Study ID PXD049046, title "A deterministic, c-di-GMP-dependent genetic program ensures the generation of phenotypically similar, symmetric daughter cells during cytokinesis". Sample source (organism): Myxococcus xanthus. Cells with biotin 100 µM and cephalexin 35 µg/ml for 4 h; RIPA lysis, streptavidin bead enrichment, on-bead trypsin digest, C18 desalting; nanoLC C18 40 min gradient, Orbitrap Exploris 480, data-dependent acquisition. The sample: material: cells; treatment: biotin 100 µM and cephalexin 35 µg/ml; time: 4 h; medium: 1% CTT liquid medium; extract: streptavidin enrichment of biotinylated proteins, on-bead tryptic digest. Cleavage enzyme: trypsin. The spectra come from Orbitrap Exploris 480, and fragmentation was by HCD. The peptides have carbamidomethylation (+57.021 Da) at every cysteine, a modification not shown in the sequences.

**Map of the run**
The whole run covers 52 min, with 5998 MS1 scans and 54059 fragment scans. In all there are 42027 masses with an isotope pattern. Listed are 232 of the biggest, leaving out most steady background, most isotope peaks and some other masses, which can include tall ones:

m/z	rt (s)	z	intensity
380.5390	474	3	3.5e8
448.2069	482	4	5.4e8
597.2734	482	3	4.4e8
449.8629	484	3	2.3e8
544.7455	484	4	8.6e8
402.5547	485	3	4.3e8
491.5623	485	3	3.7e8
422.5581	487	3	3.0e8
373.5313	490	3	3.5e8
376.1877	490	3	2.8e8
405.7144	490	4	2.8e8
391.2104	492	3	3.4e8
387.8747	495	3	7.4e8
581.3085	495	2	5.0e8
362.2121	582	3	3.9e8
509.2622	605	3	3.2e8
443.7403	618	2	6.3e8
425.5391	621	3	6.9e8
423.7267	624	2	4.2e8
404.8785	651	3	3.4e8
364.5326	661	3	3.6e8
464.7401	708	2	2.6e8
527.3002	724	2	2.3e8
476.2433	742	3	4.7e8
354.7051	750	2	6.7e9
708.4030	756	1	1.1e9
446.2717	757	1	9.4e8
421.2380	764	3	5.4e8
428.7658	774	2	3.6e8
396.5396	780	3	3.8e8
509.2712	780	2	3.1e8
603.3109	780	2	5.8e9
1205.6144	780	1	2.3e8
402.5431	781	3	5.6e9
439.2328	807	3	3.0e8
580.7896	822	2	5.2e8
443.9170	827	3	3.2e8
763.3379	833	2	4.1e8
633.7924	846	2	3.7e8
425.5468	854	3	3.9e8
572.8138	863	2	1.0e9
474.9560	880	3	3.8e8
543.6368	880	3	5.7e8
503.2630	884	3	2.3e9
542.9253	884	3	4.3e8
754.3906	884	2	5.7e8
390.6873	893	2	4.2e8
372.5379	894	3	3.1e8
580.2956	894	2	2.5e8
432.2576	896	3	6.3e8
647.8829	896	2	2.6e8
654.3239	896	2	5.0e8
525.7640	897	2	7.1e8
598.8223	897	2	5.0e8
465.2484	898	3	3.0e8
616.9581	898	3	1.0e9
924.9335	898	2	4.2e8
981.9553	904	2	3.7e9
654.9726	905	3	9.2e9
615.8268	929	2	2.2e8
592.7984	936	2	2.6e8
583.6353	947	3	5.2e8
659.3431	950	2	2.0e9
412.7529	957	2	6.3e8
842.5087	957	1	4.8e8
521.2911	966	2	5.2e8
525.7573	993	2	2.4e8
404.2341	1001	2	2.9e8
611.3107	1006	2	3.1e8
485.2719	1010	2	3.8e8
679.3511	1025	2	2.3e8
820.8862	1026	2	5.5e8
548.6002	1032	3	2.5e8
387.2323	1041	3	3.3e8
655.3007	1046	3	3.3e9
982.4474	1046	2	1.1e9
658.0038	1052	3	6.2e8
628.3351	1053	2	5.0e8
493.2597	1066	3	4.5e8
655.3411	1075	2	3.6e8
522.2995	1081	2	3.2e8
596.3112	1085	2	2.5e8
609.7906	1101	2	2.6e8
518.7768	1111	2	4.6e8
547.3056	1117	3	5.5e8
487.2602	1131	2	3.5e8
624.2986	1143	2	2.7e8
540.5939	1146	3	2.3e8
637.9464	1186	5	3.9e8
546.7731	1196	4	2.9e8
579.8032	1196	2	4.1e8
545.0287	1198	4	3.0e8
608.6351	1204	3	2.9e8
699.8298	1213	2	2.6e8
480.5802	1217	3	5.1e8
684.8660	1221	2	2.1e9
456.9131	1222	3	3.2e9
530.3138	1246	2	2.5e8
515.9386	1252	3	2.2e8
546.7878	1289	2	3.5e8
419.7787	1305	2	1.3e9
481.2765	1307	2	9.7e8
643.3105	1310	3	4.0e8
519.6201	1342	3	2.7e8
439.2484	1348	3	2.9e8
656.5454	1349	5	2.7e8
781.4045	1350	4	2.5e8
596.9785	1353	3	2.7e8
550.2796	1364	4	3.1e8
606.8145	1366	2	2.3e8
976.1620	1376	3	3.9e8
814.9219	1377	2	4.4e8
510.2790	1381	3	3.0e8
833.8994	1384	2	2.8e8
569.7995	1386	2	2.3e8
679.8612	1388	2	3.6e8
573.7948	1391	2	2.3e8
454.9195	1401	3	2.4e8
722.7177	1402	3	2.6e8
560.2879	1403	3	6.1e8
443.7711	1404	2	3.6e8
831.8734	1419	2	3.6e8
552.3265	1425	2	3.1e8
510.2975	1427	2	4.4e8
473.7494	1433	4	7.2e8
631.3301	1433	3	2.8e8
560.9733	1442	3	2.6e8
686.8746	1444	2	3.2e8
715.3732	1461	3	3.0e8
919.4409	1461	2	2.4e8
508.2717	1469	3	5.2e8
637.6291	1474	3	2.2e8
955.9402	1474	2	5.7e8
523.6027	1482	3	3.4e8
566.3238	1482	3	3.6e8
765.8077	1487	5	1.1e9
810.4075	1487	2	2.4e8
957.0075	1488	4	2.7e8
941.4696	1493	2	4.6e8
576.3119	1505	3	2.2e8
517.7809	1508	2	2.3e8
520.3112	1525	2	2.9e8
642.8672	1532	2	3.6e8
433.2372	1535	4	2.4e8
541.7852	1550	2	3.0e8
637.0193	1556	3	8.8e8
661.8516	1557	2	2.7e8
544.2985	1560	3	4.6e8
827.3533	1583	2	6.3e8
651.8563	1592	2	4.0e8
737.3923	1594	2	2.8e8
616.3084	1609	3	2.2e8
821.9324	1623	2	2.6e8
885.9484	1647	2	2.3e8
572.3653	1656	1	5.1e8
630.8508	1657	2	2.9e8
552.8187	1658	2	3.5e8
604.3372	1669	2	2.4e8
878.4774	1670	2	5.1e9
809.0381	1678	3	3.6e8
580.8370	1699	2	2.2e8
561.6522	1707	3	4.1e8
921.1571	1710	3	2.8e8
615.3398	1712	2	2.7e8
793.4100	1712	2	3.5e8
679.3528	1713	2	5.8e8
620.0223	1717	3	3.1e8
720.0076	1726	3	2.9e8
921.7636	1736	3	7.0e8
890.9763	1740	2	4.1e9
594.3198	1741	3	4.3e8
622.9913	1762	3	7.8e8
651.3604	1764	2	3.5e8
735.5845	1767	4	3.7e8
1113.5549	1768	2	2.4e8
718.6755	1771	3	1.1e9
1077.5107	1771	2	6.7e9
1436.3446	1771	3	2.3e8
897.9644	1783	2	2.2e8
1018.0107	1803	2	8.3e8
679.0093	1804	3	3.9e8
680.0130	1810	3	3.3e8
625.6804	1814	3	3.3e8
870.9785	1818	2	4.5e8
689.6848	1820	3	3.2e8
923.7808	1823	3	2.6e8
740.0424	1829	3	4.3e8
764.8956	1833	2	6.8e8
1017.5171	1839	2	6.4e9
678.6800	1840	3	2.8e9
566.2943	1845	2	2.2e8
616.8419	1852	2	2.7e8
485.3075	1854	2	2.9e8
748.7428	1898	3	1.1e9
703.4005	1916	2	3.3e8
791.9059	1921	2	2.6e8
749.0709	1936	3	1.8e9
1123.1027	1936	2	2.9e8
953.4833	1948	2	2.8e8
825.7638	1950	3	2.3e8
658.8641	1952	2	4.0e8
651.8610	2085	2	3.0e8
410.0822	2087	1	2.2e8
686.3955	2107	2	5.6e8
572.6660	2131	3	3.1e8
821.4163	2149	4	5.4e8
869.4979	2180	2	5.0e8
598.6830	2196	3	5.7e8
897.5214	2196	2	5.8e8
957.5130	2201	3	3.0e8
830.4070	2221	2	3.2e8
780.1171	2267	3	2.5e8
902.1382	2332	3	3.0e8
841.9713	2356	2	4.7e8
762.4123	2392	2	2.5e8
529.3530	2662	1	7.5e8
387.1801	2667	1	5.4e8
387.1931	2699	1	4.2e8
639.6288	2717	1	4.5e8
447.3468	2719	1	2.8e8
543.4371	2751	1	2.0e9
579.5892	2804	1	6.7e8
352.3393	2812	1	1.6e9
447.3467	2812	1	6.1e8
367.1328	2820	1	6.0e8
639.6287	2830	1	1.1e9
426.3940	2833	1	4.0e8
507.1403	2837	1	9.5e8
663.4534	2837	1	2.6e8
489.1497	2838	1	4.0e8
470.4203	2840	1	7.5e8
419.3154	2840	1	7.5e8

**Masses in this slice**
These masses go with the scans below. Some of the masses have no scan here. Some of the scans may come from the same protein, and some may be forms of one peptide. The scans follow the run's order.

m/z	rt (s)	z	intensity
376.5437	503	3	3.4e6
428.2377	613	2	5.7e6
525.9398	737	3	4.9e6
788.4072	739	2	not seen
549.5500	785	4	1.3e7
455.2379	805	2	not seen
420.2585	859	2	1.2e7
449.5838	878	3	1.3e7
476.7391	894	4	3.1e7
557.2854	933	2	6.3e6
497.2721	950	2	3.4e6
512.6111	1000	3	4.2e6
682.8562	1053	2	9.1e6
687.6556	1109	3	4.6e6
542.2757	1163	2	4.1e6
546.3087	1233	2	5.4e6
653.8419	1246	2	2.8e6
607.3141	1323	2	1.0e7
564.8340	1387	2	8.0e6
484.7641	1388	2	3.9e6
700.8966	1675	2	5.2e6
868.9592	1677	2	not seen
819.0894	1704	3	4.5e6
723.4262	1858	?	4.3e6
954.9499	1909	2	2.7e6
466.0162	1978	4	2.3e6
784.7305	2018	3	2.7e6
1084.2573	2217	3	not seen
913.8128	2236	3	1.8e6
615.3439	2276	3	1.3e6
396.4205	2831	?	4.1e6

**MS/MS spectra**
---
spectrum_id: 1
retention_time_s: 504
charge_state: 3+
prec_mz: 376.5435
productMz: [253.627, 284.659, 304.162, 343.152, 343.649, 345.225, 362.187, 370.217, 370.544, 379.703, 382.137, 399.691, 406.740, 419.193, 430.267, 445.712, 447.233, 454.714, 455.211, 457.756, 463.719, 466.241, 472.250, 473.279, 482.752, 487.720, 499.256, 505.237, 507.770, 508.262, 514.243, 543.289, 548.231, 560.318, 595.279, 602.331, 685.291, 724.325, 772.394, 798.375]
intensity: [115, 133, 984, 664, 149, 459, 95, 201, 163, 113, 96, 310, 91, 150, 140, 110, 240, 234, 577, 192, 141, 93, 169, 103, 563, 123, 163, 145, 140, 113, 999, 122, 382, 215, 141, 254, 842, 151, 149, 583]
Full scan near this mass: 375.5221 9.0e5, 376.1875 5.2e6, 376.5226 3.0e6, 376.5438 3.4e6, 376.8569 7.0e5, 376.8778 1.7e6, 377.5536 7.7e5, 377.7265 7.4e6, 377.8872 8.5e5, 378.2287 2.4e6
Top candidate: IKNPDSQVAR (confidence 99%)
Peak labels: 284.659 (b5^2) | 345.225 (y3) | 370.544 (precursor-18^3) | 473.279 (y4) | 499.256 (y9-17^2) | 507.770 (y9^2) | 543.289 (y5-17) | 560.318 (y5) | 772.394 (y7)

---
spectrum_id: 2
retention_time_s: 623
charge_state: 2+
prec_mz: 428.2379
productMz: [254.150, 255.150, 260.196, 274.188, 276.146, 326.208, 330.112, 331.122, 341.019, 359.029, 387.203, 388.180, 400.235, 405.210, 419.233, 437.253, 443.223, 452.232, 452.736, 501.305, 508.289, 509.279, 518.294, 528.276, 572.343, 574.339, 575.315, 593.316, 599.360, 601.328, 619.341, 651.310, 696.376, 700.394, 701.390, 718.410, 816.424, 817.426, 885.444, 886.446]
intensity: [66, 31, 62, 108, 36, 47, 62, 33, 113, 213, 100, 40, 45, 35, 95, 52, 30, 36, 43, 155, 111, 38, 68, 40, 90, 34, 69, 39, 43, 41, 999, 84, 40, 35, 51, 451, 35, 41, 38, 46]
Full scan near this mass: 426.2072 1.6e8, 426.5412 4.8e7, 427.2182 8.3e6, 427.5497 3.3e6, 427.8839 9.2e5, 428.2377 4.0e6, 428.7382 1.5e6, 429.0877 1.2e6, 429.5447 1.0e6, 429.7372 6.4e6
Top candidate: HVTLTER (confidence 98%)
Peak labels: 387.203 (y3-18) | 388.180 (y3-17) | 405.210 (y3) | 419.233 (precursor-18^2) | 518.294 (y4) | 601.328 (y5-18) | 619.341 (y5) | 700.394 (y6-18) | 701.390 (y6-17) | 718.410 (y6)

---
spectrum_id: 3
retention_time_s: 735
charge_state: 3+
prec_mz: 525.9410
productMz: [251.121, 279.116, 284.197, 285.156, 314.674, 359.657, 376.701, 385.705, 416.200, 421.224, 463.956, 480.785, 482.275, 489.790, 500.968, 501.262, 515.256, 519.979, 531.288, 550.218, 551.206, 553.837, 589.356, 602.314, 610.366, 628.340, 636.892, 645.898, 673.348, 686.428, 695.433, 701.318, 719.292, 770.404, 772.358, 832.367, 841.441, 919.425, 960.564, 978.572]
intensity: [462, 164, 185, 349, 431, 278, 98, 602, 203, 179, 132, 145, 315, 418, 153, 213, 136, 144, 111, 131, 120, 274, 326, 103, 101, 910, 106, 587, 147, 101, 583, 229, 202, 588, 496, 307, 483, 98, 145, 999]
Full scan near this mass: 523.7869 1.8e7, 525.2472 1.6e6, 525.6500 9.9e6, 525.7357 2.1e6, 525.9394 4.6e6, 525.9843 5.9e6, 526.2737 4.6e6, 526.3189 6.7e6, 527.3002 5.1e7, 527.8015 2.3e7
Top candidate: QAACHPALVPGQQAK (confidence 60%)
Peak labels: 284.197 (int(ALV)) | 314.674 (y6^2) | 359.657 (b7-18^2) | 416.200 (b8-18^2) | 531.288 (y5) | 550.218 (b5-18) | 551.206 (b5-17) | 628.340 (y6) | 719.292 (b7-17) | 832.367 (b8-17)

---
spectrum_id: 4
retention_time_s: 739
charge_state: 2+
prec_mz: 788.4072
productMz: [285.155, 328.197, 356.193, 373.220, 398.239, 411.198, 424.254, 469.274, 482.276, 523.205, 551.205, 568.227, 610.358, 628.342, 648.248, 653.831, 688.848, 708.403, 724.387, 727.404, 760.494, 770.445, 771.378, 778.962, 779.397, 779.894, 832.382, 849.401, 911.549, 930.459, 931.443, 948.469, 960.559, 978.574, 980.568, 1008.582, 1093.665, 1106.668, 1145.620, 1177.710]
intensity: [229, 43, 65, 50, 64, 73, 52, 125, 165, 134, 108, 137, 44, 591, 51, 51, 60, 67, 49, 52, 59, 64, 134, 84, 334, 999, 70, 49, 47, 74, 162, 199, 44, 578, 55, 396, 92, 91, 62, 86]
Top candidate: QAACHPALVPGQQAK (confidence 90%)
Peak labels: 328.197 (y3-18) | 411.198 (int(PGQQ)) | 551.205 (b5-17) | 568.227 (b5) | 628.342 (y6) | 648.248 (b6-17) | 688.848 (y13^2) | 724.387 (y14^2) | 727.404 (y7) | 779.397 (precursor-18^2) | 779.894 (precursor-17^2) | 832.382 (b8-17) | 849.401 (b8) | 930.459 (b9-18) | 931.443 (b9-17) | 948.469 (b9) | 1008.582 (y10)

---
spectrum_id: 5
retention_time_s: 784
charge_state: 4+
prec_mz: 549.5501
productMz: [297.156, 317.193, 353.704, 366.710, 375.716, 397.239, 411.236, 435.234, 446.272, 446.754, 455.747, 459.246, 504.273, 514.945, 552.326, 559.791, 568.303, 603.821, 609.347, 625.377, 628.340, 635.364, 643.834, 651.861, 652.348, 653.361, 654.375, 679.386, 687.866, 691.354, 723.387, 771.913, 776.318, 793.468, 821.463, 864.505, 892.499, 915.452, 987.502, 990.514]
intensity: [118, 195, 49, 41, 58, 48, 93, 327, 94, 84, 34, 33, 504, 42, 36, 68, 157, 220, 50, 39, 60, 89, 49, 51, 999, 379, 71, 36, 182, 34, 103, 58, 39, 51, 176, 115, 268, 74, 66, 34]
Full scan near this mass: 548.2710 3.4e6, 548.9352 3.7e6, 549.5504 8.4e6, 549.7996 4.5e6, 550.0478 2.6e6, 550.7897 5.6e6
Top candidate: TVARPGAPAAGAPKPERMVYR (confidence 60%)
Peak labels: 297.156 (int(GAPA)) | 366.710 (b8-18^2) | 375.716 (b8^2) | 411.236 (b9^2) | 435.234 (y11^3) | 446.754 (b10^2) | 514.945 (y14^3) | 635.364 (b7-18) | 643.834 (y11-17^2) | 652.348 (y11^2) | 687.866 (y12^2) | 723.387 (y13^2) | 771.913 (y14^2) | 793.468 (a9) | 821.463 (b9) | 864.505 (a10) | 892.499 (b10)

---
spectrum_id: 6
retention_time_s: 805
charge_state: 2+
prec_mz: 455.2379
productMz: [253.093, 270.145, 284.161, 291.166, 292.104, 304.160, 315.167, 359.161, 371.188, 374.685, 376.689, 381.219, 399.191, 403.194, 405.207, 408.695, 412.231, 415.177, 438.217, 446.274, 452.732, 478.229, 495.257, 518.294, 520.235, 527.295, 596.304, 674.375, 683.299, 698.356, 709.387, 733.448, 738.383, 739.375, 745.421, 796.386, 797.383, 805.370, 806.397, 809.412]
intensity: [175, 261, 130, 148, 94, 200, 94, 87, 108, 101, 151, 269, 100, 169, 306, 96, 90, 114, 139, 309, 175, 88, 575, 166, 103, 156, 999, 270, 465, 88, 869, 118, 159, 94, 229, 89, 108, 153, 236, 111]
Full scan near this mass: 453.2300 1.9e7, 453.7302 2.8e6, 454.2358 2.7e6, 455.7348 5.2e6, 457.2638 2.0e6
Top candidate: LLYTDER (confidence 85%)
Peak labels: 304.160 (y2) | 520.235 (y4) | 683.299 (y5) | 796.386 (y6)
Looks chimeric with: SNLTNFSK, charge 2, m/z 455.73; its peaks: 315.167 (b3) | 495.257 (y4) | 596.304 (y5) | 709.387 (y6)

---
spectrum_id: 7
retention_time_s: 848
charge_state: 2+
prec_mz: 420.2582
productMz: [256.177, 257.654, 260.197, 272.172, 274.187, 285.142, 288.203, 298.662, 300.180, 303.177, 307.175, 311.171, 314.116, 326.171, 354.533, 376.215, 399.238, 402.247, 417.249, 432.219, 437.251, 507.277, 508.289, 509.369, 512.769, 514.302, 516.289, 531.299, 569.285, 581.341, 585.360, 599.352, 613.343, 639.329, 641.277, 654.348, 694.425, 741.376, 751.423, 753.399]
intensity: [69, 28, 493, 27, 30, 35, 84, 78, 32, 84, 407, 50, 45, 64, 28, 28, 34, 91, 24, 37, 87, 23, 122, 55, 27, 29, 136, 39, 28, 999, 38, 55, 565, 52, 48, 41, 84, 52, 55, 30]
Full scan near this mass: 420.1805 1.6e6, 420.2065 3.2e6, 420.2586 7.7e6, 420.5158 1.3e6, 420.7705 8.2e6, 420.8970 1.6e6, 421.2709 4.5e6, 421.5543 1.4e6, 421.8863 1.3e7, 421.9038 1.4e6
Top candidate: IIPNVAGR (confidence 75%)
Peak labels: 298.662 (y6-17^2) | 303.177 (y3) | 307.175 (y6^2) | 311.171 (int(PNV)) | 402.247 (y4) | 516.289 (y5) | 613.343 (y6)

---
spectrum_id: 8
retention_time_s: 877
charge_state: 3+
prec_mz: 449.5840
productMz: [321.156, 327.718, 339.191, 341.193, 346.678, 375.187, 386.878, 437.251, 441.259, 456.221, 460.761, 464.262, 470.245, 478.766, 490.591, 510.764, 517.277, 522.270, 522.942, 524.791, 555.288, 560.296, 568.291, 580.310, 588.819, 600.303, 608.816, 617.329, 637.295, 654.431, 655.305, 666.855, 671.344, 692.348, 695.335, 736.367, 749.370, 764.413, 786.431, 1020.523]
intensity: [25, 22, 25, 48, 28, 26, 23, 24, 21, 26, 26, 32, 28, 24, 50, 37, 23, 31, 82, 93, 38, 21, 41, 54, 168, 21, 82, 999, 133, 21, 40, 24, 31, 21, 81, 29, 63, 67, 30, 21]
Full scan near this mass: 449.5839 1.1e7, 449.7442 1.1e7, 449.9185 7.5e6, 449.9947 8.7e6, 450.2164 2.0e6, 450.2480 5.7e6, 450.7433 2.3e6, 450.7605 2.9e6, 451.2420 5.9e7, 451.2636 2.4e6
Top candidate: IGQQRPVMVYR (confidence 99%)
Peak labels: 321.156 (y2-17) | 437.251 (y3) | 460.761 (y7^2) | 470.245 (int(GQQR)) | 524.791 (y8^2) | 568.291 (y4) | 580.310 (y9-17^2) | 588.819 (y9^2) | 608.816 (y10-17^2) | 617.329 (y10^2) | 764.413 (y6)
Looks chimeric with: TKPHVNVGTIGHVDHGK, charge 4, m/z 449.74; its peaks: 341.193 (y3) | 456.221 (y4) | 464.262 (b4) | 555.288 (y5) | 692.348 (y6) | 749.370 (y7) | 1020.523 (y10)

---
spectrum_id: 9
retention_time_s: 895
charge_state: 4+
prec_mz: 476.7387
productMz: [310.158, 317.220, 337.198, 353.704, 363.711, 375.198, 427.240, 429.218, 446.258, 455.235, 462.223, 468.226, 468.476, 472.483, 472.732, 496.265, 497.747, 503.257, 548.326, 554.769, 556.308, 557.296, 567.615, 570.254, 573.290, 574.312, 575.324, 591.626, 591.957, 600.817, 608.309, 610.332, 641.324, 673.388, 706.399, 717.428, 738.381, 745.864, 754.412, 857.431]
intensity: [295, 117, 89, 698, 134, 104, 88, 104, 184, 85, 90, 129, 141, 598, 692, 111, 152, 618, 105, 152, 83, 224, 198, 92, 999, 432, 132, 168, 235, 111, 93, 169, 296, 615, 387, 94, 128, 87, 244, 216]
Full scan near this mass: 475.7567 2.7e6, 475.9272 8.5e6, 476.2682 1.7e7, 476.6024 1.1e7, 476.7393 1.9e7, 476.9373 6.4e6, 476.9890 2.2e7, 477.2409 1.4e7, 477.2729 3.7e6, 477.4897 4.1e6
Top candidate: WARPVADNHK[Biotin]GAAER (confidence 90%)
Peak labels: 375.198 (y3) | 429.218 (y6^2) | 472.483 (precursor-17^4) | 472.732 (precursor-17^4 M+1) | 497.747 (y7^2) | 503.257 (y5) | 554.769 (y8^2) | 573.290 (y14^3) | 745.864 (y12^2) | 857.431 (y6)

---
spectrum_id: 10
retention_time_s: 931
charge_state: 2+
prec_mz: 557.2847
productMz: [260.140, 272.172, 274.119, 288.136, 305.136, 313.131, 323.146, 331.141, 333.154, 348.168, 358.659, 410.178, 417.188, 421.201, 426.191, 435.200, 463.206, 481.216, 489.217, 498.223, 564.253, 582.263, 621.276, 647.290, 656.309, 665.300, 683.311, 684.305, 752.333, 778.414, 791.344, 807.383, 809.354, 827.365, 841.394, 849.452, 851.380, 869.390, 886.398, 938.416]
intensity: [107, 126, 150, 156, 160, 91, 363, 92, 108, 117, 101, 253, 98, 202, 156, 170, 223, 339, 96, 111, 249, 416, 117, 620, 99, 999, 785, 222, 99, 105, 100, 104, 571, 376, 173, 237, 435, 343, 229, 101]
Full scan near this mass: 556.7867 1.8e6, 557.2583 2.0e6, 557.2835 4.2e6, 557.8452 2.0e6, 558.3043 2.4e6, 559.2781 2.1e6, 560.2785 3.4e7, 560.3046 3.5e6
Top candidate: YTAATLGAMSK (confidence 60%)
Peak labels: 778.414 (y8) | 849.452 (y9)

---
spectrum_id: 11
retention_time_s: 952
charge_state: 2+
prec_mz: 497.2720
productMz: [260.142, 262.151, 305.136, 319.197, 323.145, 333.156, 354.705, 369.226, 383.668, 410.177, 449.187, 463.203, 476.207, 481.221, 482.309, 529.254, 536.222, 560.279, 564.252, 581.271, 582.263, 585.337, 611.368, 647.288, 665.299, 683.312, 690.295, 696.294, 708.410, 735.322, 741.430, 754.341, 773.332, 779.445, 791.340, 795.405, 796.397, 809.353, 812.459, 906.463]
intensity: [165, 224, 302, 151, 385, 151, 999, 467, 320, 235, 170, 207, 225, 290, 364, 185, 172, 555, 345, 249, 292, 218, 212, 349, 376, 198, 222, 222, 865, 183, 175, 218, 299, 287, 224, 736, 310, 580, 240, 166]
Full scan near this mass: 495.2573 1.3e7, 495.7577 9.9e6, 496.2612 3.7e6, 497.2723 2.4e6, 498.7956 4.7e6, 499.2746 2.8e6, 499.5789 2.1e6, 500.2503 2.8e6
Top candidate: DVAPELPPR (confidence 99%)
Peak labels: 354.705 (y6^2) | 369.226 (y3) | 482.309 (y4) | 708.410 (y6) | 779.445 (y7)

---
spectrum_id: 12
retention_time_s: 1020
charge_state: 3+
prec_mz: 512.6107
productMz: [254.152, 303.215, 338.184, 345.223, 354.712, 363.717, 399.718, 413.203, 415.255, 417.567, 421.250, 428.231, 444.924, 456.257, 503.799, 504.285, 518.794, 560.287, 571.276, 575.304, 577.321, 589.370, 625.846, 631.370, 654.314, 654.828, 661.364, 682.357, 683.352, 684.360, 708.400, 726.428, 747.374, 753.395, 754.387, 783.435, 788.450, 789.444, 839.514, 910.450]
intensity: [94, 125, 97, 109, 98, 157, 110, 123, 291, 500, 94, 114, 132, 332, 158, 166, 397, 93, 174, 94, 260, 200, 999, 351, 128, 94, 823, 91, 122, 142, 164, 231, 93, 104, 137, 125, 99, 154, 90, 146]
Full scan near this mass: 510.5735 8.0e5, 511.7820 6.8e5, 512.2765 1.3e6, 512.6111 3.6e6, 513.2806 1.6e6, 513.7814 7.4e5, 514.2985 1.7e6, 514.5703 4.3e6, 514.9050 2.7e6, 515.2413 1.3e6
Top candidate: DVAPELPPRTDAVR (confidence 90%)
Peak labels: 345.223 (y3) | 417.567 (y11^3) | 456.257 (y8^2) | 503.799 (y9-18^2) | 504.285 (y9-17^2) | 577.321 (y10^2) | 625.846 (y11^2) | 661.364 (y12^2)

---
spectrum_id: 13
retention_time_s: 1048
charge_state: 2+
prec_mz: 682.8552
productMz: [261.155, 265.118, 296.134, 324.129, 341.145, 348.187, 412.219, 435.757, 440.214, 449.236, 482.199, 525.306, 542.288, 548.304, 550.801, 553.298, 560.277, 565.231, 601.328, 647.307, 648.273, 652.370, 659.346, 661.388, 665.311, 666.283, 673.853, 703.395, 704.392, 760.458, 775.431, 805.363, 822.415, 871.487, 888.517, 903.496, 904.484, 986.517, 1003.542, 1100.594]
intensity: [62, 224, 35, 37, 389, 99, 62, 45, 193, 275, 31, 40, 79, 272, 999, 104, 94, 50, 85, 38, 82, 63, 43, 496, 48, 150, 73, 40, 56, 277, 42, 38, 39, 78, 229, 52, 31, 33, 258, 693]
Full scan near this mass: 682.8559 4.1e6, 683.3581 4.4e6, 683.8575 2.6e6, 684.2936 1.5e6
Top candidate: YTPDQVLVTSGGK (confidence 99%)
Peak labels: 261.155 (y3) | 265.118 (b2) | 341.145 (int(PDQ)) | 348.187 (y4) | 435.757 (y9-18^2) | 440.214 (int(PDQV)) | 449.236 (y5) | 542.288 (y11-17^2) | 548.304 (y6) | 550.801 (y11^2) | 553.298 (int(PDQVL)) | 601.328 (y12^2) | 652.370 (int(PDQVLV)) | 661.388 (y7) | 673.853 (precursor-18^2) | 760.458 (y8) | 871.487 (y9-17) | 888.517 (y9) | 986.517 (y10-17) | 1003.542 (y10) | 1100.594 (y11)

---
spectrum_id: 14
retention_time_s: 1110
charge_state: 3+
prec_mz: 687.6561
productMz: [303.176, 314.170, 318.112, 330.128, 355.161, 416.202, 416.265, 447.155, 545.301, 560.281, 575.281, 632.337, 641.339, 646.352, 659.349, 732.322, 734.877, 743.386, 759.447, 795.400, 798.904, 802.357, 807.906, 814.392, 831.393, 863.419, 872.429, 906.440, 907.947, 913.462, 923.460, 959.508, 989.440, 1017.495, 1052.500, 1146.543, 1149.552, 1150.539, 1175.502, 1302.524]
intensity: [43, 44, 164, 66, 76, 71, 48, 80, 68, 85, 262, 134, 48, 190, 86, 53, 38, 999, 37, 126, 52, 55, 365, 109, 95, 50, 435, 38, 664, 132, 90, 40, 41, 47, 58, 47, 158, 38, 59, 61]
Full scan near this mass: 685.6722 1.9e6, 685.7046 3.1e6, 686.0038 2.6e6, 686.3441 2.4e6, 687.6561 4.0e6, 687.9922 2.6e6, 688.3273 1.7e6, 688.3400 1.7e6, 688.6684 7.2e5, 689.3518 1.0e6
Top candidate: DMAEEPASRDEAITEAVAR (confidence 99%)
Peak labels: 314.170 (int(EAI)) | 318.112 (b3) | 330.128 (int(AEE)) | 416.265 (y4) | 447.155 (b4) | 545.301 (y5) | 646.352 (y6) | 734.877 (y14-17^2) | 743.386 (y14^2) | 798.904 (y15-18^2) | 807.906 (y15^2) | 863.419 (y16-18^2) | 872.429 (y16^2) | 907.947 (y17^2) | 959.508 (y9) | 1302.524 (b12)
Looks chimeric with: ADKVAEAEVPEQYGDVVSR, charge 3, m/z 688.01; its peaks: 632.337 (y6) | 795.400 (y7) | 814.392 (b8) | 913.462 (b9) | 923.460 (y8) | 1052.500 (y9) | 1149.552 (y10)

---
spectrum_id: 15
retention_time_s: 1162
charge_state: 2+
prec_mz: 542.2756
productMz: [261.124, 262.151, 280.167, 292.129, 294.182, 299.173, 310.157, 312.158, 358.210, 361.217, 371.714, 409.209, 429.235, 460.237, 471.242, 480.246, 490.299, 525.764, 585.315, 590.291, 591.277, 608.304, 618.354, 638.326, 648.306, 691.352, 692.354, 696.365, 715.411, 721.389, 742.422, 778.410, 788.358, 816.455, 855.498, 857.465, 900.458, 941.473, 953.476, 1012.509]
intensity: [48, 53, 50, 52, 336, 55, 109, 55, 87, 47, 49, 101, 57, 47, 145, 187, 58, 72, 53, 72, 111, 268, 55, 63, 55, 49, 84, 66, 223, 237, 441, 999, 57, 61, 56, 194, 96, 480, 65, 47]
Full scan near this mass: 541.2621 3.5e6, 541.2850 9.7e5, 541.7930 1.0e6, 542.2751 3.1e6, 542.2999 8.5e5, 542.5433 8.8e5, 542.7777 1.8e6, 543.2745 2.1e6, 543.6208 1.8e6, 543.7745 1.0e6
Top candidate: AAYGLQADFK (confidence 99%)
Peak labels: 292.129 (int(AYG)) | 294.182 (y2) | 299.173 (int(GLQ)) | 409.209 (y3) | 471.242 (y8^2) | 480.246 (y4) | 590.291 (y5-18) | 591.277 (y5-17) | 608.304 (y5) | 721.389 (y6) | 778.410 (y7) | 941.473 (y8) | 1012.509 (y9)

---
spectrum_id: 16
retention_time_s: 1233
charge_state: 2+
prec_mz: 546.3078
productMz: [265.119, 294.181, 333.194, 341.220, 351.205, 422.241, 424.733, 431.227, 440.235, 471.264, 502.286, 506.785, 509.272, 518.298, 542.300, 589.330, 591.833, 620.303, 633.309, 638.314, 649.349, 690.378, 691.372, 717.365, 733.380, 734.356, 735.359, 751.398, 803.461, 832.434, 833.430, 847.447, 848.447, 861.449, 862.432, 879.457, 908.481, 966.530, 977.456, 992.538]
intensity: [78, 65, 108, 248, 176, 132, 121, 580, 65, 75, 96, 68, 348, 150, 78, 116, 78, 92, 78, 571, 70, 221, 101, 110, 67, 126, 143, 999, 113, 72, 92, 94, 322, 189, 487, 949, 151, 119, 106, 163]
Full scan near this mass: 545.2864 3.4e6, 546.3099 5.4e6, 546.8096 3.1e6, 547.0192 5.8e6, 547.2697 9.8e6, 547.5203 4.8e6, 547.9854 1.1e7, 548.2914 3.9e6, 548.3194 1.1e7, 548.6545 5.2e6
Top candidate: VLQIESAGFK (confidence 99%)
Peak labels: 294.181 (y2) | 333.194 (y3-18) | 341.220 (b3) | 351.205 (y3) | 422.241 (y4) | 431.227 (y8-18^2) | 440.235 (y8^2) | 509.272 (y5) | 620.303 (y6-18) | 638.314 (y6) | 733.380 (y7-18) | 751.398 (y7) | 861.449 (y8-18) | 862.432 (y8-17) | 879.457 (y8) | 992.538 (y9)

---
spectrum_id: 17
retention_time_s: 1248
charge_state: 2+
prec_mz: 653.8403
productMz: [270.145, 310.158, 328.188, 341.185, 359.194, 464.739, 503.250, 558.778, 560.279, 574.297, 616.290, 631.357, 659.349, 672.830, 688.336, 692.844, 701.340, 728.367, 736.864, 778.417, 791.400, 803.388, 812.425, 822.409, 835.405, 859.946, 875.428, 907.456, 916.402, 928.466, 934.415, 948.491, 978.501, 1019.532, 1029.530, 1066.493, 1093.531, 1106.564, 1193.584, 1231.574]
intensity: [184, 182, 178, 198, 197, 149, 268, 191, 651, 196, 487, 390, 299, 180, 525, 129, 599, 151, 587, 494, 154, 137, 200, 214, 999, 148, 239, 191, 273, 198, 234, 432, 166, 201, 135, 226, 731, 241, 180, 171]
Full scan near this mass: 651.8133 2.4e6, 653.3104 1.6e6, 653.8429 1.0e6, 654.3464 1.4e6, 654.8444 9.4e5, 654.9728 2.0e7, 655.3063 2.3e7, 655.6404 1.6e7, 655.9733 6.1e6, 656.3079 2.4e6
Top candidate: LSSALFNAAQER (confidence 99%)
Peak labels: 270.145 (b3-18) | 341.185 (b4-18) | 359.194 (b4) | 503.250 (y4) | 574.297 (y5) | 688.336 (y6) | 835.405 (y7) | 948.491 (y8) | 1019.532 (y9) | 1106.564 (y10) | 1193.584 (y11)

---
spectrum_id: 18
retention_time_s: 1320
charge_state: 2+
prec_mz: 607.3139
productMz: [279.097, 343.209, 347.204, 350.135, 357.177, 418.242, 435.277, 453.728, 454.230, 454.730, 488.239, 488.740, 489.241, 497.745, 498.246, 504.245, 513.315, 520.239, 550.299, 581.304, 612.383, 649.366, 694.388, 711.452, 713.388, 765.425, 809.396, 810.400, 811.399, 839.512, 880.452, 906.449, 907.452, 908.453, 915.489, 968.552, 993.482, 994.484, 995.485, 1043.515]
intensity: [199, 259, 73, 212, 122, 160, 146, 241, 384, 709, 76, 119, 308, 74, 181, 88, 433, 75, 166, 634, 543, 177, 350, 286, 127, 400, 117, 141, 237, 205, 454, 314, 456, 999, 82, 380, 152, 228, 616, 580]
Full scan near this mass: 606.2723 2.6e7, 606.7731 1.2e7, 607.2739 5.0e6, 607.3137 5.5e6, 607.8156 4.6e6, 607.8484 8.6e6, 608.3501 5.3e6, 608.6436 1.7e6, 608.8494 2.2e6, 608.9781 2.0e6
Top candidate: AVYDAIYAATR (confidence 99%)
Peak labels: 347.204 (y3) | 350.135 (int(YDA)) | 418.242 (y4) | 520.239 (b5) | 581.304 (y5) | 694.388 (y6) | 765.425 (y7) | 880.452 (y8) | 1043.515 (y9)
Looks chimeric with: FVEQVVGIPAR, charge 2, m/z 607.85; its peaks: 343.209 (y3) | 504.245 (b4) | 513.315 (y5) | 612.383 (y6) | 711.452 (y7) | 839.512 (y8) | 968.552 (y9)

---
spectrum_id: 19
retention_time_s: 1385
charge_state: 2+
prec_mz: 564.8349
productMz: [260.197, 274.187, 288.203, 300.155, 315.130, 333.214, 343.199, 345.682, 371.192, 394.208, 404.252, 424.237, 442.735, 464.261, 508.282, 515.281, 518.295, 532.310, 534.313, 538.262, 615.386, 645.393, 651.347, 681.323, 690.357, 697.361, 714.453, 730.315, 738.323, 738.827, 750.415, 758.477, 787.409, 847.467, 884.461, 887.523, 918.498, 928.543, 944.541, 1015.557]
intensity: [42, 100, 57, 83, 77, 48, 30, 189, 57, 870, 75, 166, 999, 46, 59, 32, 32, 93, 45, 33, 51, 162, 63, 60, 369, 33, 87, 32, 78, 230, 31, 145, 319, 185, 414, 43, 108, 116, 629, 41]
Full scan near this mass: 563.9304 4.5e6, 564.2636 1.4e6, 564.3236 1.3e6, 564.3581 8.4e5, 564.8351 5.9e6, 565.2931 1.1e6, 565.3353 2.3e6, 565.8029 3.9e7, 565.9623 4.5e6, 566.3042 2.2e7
Top candidate: AIGELIQASVK (confidence 99%)
Peak labels: 300.155 (int(IGE)) | 333.214 (y3) | 343.199 (a4) | 371.192 (b4) | 404.252 (y4) | 464.261 (y9-17^2) | 515.281 (y5-17) | 532.310 (y5) | 645.393 (y6) | 758.477 (y7) | 887.523 (y8) | 944.541 (y9)

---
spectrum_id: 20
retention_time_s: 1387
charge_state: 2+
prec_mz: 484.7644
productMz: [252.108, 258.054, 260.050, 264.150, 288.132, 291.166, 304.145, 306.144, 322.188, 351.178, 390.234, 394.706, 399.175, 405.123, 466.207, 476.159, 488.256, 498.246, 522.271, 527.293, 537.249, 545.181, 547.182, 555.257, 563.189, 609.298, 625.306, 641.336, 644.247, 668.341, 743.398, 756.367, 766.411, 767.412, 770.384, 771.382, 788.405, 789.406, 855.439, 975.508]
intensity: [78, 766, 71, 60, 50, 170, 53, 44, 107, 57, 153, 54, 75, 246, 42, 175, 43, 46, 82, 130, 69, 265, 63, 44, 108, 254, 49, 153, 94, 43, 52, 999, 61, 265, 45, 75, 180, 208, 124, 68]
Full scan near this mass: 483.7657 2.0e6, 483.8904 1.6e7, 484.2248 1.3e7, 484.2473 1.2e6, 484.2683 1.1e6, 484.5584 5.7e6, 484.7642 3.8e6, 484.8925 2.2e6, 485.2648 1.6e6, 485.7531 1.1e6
Top candidate: IVFSAEFR (confidence 99%)
Peak labels: 288.132 (int(FSA-18)) | 306.144 (int(FSA)) | 322.188 (y2) | 522.271 (y4) | 609.298 (y5) | 756.367 (y6) | 855.439 (y7)

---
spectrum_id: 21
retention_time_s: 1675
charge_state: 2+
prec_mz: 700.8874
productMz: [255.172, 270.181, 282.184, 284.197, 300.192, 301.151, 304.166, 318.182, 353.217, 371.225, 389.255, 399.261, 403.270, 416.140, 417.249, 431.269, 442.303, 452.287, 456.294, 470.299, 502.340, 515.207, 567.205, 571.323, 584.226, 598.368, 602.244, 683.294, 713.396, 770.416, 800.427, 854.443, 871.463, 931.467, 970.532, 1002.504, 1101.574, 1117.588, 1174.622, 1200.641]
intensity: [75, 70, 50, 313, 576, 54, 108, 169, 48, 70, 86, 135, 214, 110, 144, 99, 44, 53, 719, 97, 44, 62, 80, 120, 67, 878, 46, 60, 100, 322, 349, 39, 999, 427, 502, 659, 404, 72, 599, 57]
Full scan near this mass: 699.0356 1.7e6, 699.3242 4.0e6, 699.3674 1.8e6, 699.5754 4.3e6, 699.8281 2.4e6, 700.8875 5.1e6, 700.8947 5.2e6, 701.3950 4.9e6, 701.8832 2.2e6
Top candidate: SLVVAMSDPLNVR (confidence 90%)
Peak labels: 270.181 (int(VVA)) | 282.184 (b3-18) | 300.192 (b3) | 399.261 (b4) | 442.303 (a5) | 452.287 (b5-18) | 470.299 (b5) | 598.368 (y5) | 713.396 (y6) | 800.427 (y7) | 931.467 (y8) | 1002.504 (y9) | 1101.574 (y10) | 1200.641 (y11)

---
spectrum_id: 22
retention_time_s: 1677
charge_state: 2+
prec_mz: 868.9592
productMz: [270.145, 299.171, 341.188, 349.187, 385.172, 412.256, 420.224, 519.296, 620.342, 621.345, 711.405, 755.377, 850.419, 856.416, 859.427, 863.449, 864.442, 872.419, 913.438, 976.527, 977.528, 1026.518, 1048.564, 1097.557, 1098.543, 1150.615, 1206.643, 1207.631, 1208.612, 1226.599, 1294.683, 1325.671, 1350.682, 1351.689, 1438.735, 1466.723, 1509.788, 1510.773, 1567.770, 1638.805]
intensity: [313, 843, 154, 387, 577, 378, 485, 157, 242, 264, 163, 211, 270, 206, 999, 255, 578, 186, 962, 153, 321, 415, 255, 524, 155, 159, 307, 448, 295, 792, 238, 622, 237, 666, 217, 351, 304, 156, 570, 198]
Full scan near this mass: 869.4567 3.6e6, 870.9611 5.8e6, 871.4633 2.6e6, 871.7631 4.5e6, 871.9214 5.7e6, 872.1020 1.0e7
Top candidate: VQALVEALGTAVEDGHK (confidence 99%)
Peak labels: 299.171 (b3) | 412.256 (b4) | 711.405 (b7) | 856.416 (y8) | 913.438 (y9) | 1026.518 (y10) | 1097.557 (y11) | 1226.599 (y12) | 1325.671 (y13) | 1509.788 (y15)

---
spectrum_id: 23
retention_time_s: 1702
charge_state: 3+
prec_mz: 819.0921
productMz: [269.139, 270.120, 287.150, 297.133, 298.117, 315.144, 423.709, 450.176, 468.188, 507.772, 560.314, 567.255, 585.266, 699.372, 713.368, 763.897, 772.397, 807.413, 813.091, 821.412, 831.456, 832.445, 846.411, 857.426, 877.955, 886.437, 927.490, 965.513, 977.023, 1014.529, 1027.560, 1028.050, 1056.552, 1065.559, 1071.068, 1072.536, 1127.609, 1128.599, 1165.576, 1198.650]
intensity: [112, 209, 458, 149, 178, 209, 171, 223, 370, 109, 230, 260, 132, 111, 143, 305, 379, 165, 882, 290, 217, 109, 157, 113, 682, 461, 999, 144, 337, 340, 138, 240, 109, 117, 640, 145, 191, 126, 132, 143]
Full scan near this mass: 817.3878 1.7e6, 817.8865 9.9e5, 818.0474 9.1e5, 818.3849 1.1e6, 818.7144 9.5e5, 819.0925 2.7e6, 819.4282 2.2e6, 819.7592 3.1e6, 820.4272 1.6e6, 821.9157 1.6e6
Against scan 1, the neutral mass is about 1327.65 Da heavier. The peaks in common include scan 1's y5, y7 and y9^2.
Top candidate: QWSTVVLDEAQAIKNPDSQVAR (confidence 99%)
Peak labels: 287.150 (a2) | 297.133 (b2-18) | 298.117 (b2-17) | 315.144 (b2) | 507.772 (y9^2) | 560.314 (y5) | 585.266 (b5-17) | 699.372 (y13^2) | 763.897 (y14^2) | 772.397 (y7) | 813.091 (precursor-18^3) | 821.412 (y15^2) | 877.955 (y16^2) | 886.437 (y8) | 927.490 (y17^2) | 977.023 (y18^2) | 1014.529 (y9) | 1027.560 (y19^2) | 1071.068 (y20^2) | 1127.609 (y10) | 1198.650 (y11)

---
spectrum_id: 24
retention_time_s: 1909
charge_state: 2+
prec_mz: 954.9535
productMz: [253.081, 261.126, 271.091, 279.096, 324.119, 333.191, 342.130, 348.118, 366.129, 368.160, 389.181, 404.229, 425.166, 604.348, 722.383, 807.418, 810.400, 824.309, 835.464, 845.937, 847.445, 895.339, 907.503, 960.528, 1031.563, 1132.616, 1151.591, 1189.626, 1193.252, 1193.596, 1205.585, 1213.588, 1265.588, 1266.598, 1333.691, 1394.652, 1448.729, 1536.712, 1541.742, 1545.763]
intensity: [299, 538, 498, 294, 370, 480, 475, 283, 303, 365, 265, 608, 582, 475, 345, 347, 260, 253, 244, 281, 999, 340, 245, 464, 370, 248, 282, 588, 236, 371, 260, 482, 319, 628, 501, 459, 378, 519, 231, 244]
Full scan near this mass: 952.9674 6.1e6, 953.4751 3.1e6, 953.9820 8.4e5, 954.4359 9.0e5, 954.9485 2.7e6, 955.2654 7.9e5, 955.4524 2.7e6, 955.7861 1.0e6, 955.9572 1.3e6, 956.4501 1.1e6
Top candidate: FGYFQDDEALALEAYR at M+1 (confidence 60%); FGYFQ[Deamidated]DDEALALEAYR (confidence 10%)
Deamidation and a 13C precursor both add about 1 Da.
Peak labels under the best match: 368.160 (b3) | 722.383 (y6) | 835.464 (y7) | 1265.588 (y11) | 1266.598 (y11 M+1)

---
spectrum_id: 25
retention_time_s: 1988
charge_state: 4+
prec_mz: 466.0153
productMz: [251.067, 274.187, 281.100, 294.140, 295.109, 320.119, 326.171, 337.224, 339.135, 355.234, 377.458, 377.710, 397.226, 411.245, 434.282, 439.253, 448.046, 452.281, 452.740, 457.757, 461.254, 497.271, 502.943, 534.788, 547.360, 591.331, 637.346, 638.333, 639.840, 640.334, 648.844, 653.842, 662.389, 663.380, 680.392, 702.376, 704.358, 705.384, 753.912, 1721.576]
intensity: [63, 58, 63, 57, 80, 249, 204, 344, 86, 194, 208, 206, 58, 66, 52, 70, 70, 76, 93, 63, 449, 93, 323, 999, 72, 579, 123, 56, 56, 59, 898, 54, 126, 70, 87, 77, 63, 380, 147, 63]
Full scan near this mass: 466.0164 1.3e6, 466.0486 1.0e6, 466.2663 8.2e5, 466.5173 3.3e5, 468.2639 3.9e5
Top candidate: QLLPLDLFQRPEHVR (confidence 99%)
Peak labels: 274.187 (y2) | 326.171 (int(PLD)) | 337.224 (b3-18) | 355.234 (b3) | 377.458 (y12^4) | 377.710 (y12^4 M+1) | 397.226 (y6^2) | 411.245 (y3) | 439.253 (int(LPLD)) | 452.281 (b4) | 452.740 (y7-17^2) | 461.254 (y7^2) | 502.943 (y12^3) | 534.788 (y8^2) | 547.360 (b5-18) | 591.331 (y9^2) | 637.346 (y5) | 639.840 (y10-18^2) | 640.334 (y10-17^2) | 648.844 (y10^2) | 662.389 (b6-18) | 680.392 (b6) | 705.384 (y11^2) | 753.912 (y12^2)

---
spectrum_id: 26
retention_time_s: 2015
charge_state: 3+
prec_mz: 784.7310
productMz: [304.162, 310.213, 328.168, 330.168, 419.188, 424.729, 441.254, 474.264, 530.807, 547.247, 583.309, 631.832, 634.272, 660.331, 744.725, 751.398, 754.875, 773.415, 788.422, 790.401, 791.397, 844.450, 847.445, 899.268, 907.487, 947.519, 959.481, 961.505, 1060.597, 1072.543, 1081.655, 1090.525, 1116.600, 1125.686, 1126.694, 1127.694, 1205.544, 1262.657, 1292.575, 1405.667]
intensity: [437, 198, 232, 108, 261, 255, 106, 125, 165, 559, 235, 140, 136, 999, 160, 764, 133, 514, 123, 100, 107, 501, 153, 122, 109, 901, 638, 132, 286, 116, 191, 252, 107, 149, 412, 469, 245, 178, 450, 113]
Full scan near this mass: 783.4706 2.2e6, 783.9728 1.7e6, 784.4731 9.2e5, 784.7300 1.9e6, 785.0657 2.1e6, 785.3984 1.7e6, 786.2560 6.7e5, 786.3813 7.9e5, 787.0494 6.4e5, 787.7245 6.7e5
Top candidate: KPVEEPAPVLSDMDALLQDER (confidence 99%)
Peak labels: 304.162 (y2) | 310.213 (int(PVL)) | 419.188 (y3) | 424.729 (b8^2) | 474.264 (b9^2) | 530.807 (b10^2) | 547.247 (y4) | 583.309 (b5) | 631.832 (b12^2) | 660.331 (y5) | 751.398 (b7) | 754.875 (b14^2) | 773.415 (y6) | 844.450 (y7) | 947.519 (b9) | 959.481 (y8) | 1060.597 (b10) | 1090.525 (y9) | 1205.544 (y10) | 1262.657 (b12) | 1292.575 (y11) | 1405.667 (y12)

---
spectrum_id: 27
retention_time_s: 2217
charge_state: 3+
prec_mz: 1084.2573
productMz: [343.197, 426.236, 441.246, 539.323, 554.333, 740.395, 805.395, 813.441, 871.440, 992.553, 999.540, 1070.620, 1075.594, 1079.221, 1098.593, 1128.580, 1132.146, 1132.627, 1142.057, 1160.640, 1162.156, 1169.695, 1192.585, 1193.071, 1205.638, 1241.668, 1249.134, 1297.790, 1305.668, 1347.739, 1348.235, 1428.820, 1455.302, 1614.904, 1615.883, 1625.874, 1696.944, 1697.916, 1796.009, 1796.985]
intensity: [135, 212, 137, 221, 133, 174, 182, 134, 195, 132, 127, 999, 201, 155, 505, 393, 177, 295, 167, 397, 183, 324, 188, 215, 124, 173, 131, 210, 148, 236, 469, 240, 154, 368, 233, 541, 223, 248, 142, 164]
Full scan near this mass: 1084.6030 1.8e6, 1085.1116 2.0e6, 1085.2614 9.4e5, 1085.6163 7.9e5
Top candidate: TLQTICTLGPGTLVVAPTSVLPNWEAEVKR (confidence 60%)
Peak labels: 343.197 (b3) | 426.236 (b4-18) | 539.323 (b5-18) | 813.441 (y14^2) | 1128.580 (y9) | 1132.146 (y21^2) | 1160.640 (y22^2) | 1241.668 (y10) | 1347.739 (y25^2) | 1348.235 (y25^2 M+1) | 1625.874 (b16)
Looks chimeric with: AIQQLGEMKVPEAVSVLLSR, charge 2, m/z 1084.61; its peaks: 441.246 (b4) | 554.333 (b5) | 740.395 (b7) | 871.440 (b8) | 1070.620 (y10) | 1169.695 (y11) | 1297.790 (y12) | 1428.820 (y13) | 1614.904 (y15)

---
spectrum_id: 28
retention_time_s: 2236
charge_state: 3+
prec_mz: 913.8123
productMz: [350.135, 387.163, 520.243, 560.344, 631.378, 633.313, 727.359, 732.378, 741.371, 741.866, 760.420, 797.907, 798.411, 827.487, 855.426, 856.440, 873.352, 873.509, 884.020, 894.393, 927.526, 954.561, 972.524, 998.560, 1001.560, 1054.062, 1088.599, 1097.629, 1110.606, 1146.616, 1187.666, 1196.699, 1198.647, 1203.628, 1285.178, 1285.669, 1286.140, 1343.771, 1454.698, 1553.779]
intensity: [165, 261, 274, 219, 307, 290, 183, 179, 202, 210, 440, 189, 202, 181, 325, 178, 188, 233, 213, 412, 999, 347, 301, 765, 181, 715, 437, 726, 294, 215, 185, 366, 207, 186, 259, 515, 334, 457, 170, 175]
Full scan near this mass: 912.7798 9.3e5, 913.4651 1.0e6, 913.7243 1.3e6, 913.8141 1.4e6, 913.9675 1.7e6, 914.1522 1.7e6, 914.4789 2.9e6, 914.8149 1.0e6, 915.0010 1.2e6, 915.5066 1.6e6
Top candidate: AVYDAIYAATREEVVSQLEAGGSVLK (confidence 99%)
Peak labels: 350.135 (int(YDA)) | 520.243 (b5) | 560.344 (y6) | 631.378 (y7) | 633.313 (b6) | 727.359 (b13^2) | 760.420 (y8) | 873.509 (y9) | 972.524 (y19^2) | 1001.560 (y10) | 1054.062 (y20^2) | 1088.599 (y11) | 1110.606 (y21^2) | 1187.666 (y12) | 1203.628 (y23^2) | 1285.178 (y24^2) | 1285.669 (y24^2 M+1)

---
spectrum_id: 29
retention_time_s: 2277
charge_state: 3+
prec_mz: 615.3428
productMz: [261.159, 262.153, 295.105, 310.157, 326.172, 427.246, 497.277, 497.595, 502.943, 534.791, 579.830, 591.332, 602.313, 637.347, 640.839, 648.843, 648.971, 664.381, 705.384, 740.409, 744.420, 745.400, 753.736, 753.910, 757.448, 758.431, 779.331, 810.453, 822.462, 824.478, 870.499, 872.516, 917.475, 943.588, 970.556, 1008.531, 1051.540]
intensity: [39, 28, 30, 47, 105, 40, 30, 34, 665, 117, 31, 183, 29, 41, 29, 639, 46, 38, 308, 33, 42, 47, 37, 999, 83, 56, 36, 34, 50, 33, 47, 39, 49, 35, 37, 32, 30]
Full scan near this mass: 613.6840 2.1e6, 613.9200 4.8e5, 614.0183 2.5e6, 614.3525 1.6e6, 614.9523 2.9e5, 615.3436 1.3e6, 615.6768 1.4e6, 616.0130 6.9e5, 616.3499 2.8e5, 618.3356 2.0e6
Compared with scan 25, the neutral mass is about 17.03 Da lighter. The peaks in common include that scan's y5, y8^2, y9^2, y10^2, y11^2, y12^2 and y12^3.
Top candidate: [Gln->pyro-Glu]-QLLPLDLFQRPEHVR (confidence 99%)
Peak labels: 261.159 (int(LF)) | 326.172 (int(PLD)) | 502.943 (y12^3) | 534.791 (y8^2) | 591.332 (y9^2) | 637.347 (y5) | 648.843 (y10^2) | 705.384 (y11^2) | 745.400 (y12-17^2) | 753.910 (y12^2) | 810.453 (y13^2) | 1051.540 (y8-17)

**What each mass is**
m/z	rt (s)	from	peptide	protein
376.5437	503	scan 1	IKNPDSQVAR	SNF2/helicase domain protein (Q1DA44)
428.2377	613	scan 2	HVTLTER	SNF2/helicase domain protein (Q1DA44)
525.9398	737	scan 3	QAACHPALVPGQQAK (uncertain)	SNF2/helicase domain protein (Q1DA44), if the peptide is right
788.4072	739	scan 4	QAACHPALVPGQQAK	SNF2/helicase domain protein (Q1DA44)
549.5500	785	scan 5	TVARPGAPAAGAPKPERMVYR (uncertain)	a variant or close relative of SNF2/helicase domain protein (Q1DA44), if the peptide is right
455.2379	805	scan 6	LLYTDER	Aminotransferase (A0A7Y4MUB7)
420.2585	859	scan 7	IIPNVAGR (uncertain)	General secretion pathway protein GspE (A0A7Y4IQJ6), if the peptide is right
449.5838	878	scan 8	IGQQRPVMVYR	SNF2/helicase domain protein (Q1DA44)
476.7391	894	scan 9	WARPVADNHK[Biotin]GAAER	SNF2/helicase domain protein (Q1DA44)
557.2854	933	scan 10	YTAATLGAMSK (uncertain)	Deoxyguanosinetriphosphate triphosphohydrolase (Q1D207), if the peptide is right
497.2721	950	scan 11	DVAPELPPR	SNF2/helicase domain protein (Q1DA44)
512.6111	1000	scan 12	DVAPELPPRTDAVR	SNF2/helicase domain protein (Q1DA44)
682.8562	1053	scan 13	YTPDQVLVTSGGK	Aminotransferase (A0A7Y4MUB7)
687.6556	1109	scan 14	DMAEEPASRDEAITEAVAR	Deoxyguanosinetriphosphate triphosphohydrolase (Q1D207)
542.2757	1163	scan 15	AAYGLQADFK	SNF2/helicase domain protein (Q1DA44)
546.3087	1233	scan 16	VLQIESAGFK	Deoxyguanosinetriphosphate triphosphohydrolase (Q1D207)
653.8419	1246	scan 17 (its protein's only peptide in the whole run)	LSSALFNAAQER	TetR family transcriptional regulator (A0AAE6FYU1) (rests on one peptide)
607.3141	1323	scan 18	AVYDAIYAATR	SNF2/helicase domain protein (Q1DA44)
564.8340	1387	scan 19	AIGELIQASVK	Deoxyguanosinetriphosphate triphosphohydrolase (Q1D207)
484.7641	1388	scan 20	IVFSAEFR	Deoxyguanosinetriphosphate triphosphohydrolase (Q1D207)
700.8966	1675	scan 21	SLVVAMSDPLNVR	General secretion pathway protein GspE (A0A7Y4IQJ6)
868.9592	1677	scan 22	VQALVEALGTAVEDGHK	SNF2/helicase domain protein (Q1DA44)
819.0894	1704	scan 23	QWSTVVLDEAQAIKNPDSQVAR	SNF2/helicase domain protein (Q1DA44)
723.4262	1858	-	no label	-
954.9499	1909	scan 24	FGYFQDDEALALEAYR at M+1 (uncertain)	Deoxyguanosinetriphosphate triphosphohydrolase (Q1D207), if the peptide is right
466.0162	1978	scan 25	QLLPLDLFQRPEHVR	Deoxyguanosinetriphosphate triphosphohydrolase (Q1D207)
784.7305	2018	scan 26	KPVEEPAPVLSDMDALLQDER	Deoxyguanosinetriphosphate triphosphohydrolase (Q1D207)
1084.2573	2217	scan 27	TLQTICTLGPGTLVVAPTSVLPNWEAEVKR (uncertain)	SNF2/helicase domain protein (Q1DA44), if the peptide is right
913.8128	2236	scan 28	AVYDAIYAATREEVVSQLEAGGSVLK	SNF2/helicase domain protein (Q1DA44)
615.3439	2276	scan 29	[Gln->pyro-Glu]-QLLPLDLFQRPEHVR	Deoxyguanosinetriphosphate triphosphohydrolase (Q1D207)
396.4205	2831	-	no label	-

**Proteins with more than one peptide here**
- Scans 1, 2, 4, 8, 9, 11, 12, 15, 18, 22, 23 and 28: 12 peptides of SNF2/helicase domain protein (MXAN_2258, Q1DA44). These scans cover residues 668-699, 736-750, 766-786, 789-814, 824-838, 843-859 and 951-961 of its 1006 residues. Scans 3, 5 and 27 may belong here too.
- Scans 6 and 13: 2 peptides of Aminotransferase (HNV28_29735, A0A7Y4MUB7). These scans cover residues 88-100 and 208-214 of its 396 residues.
- Scans 14, 16, 19, 20, 25, 26 and 29: 6 peptides of Deoxyguanosinetriphosphate triphosphohydrolase (MXAN_5163, Q1D207). These scans cover residues 6-26, 36-43, 311-321, 367-376 and 403-436 of its 472 residues. Scans 10 and 24 may belong here too.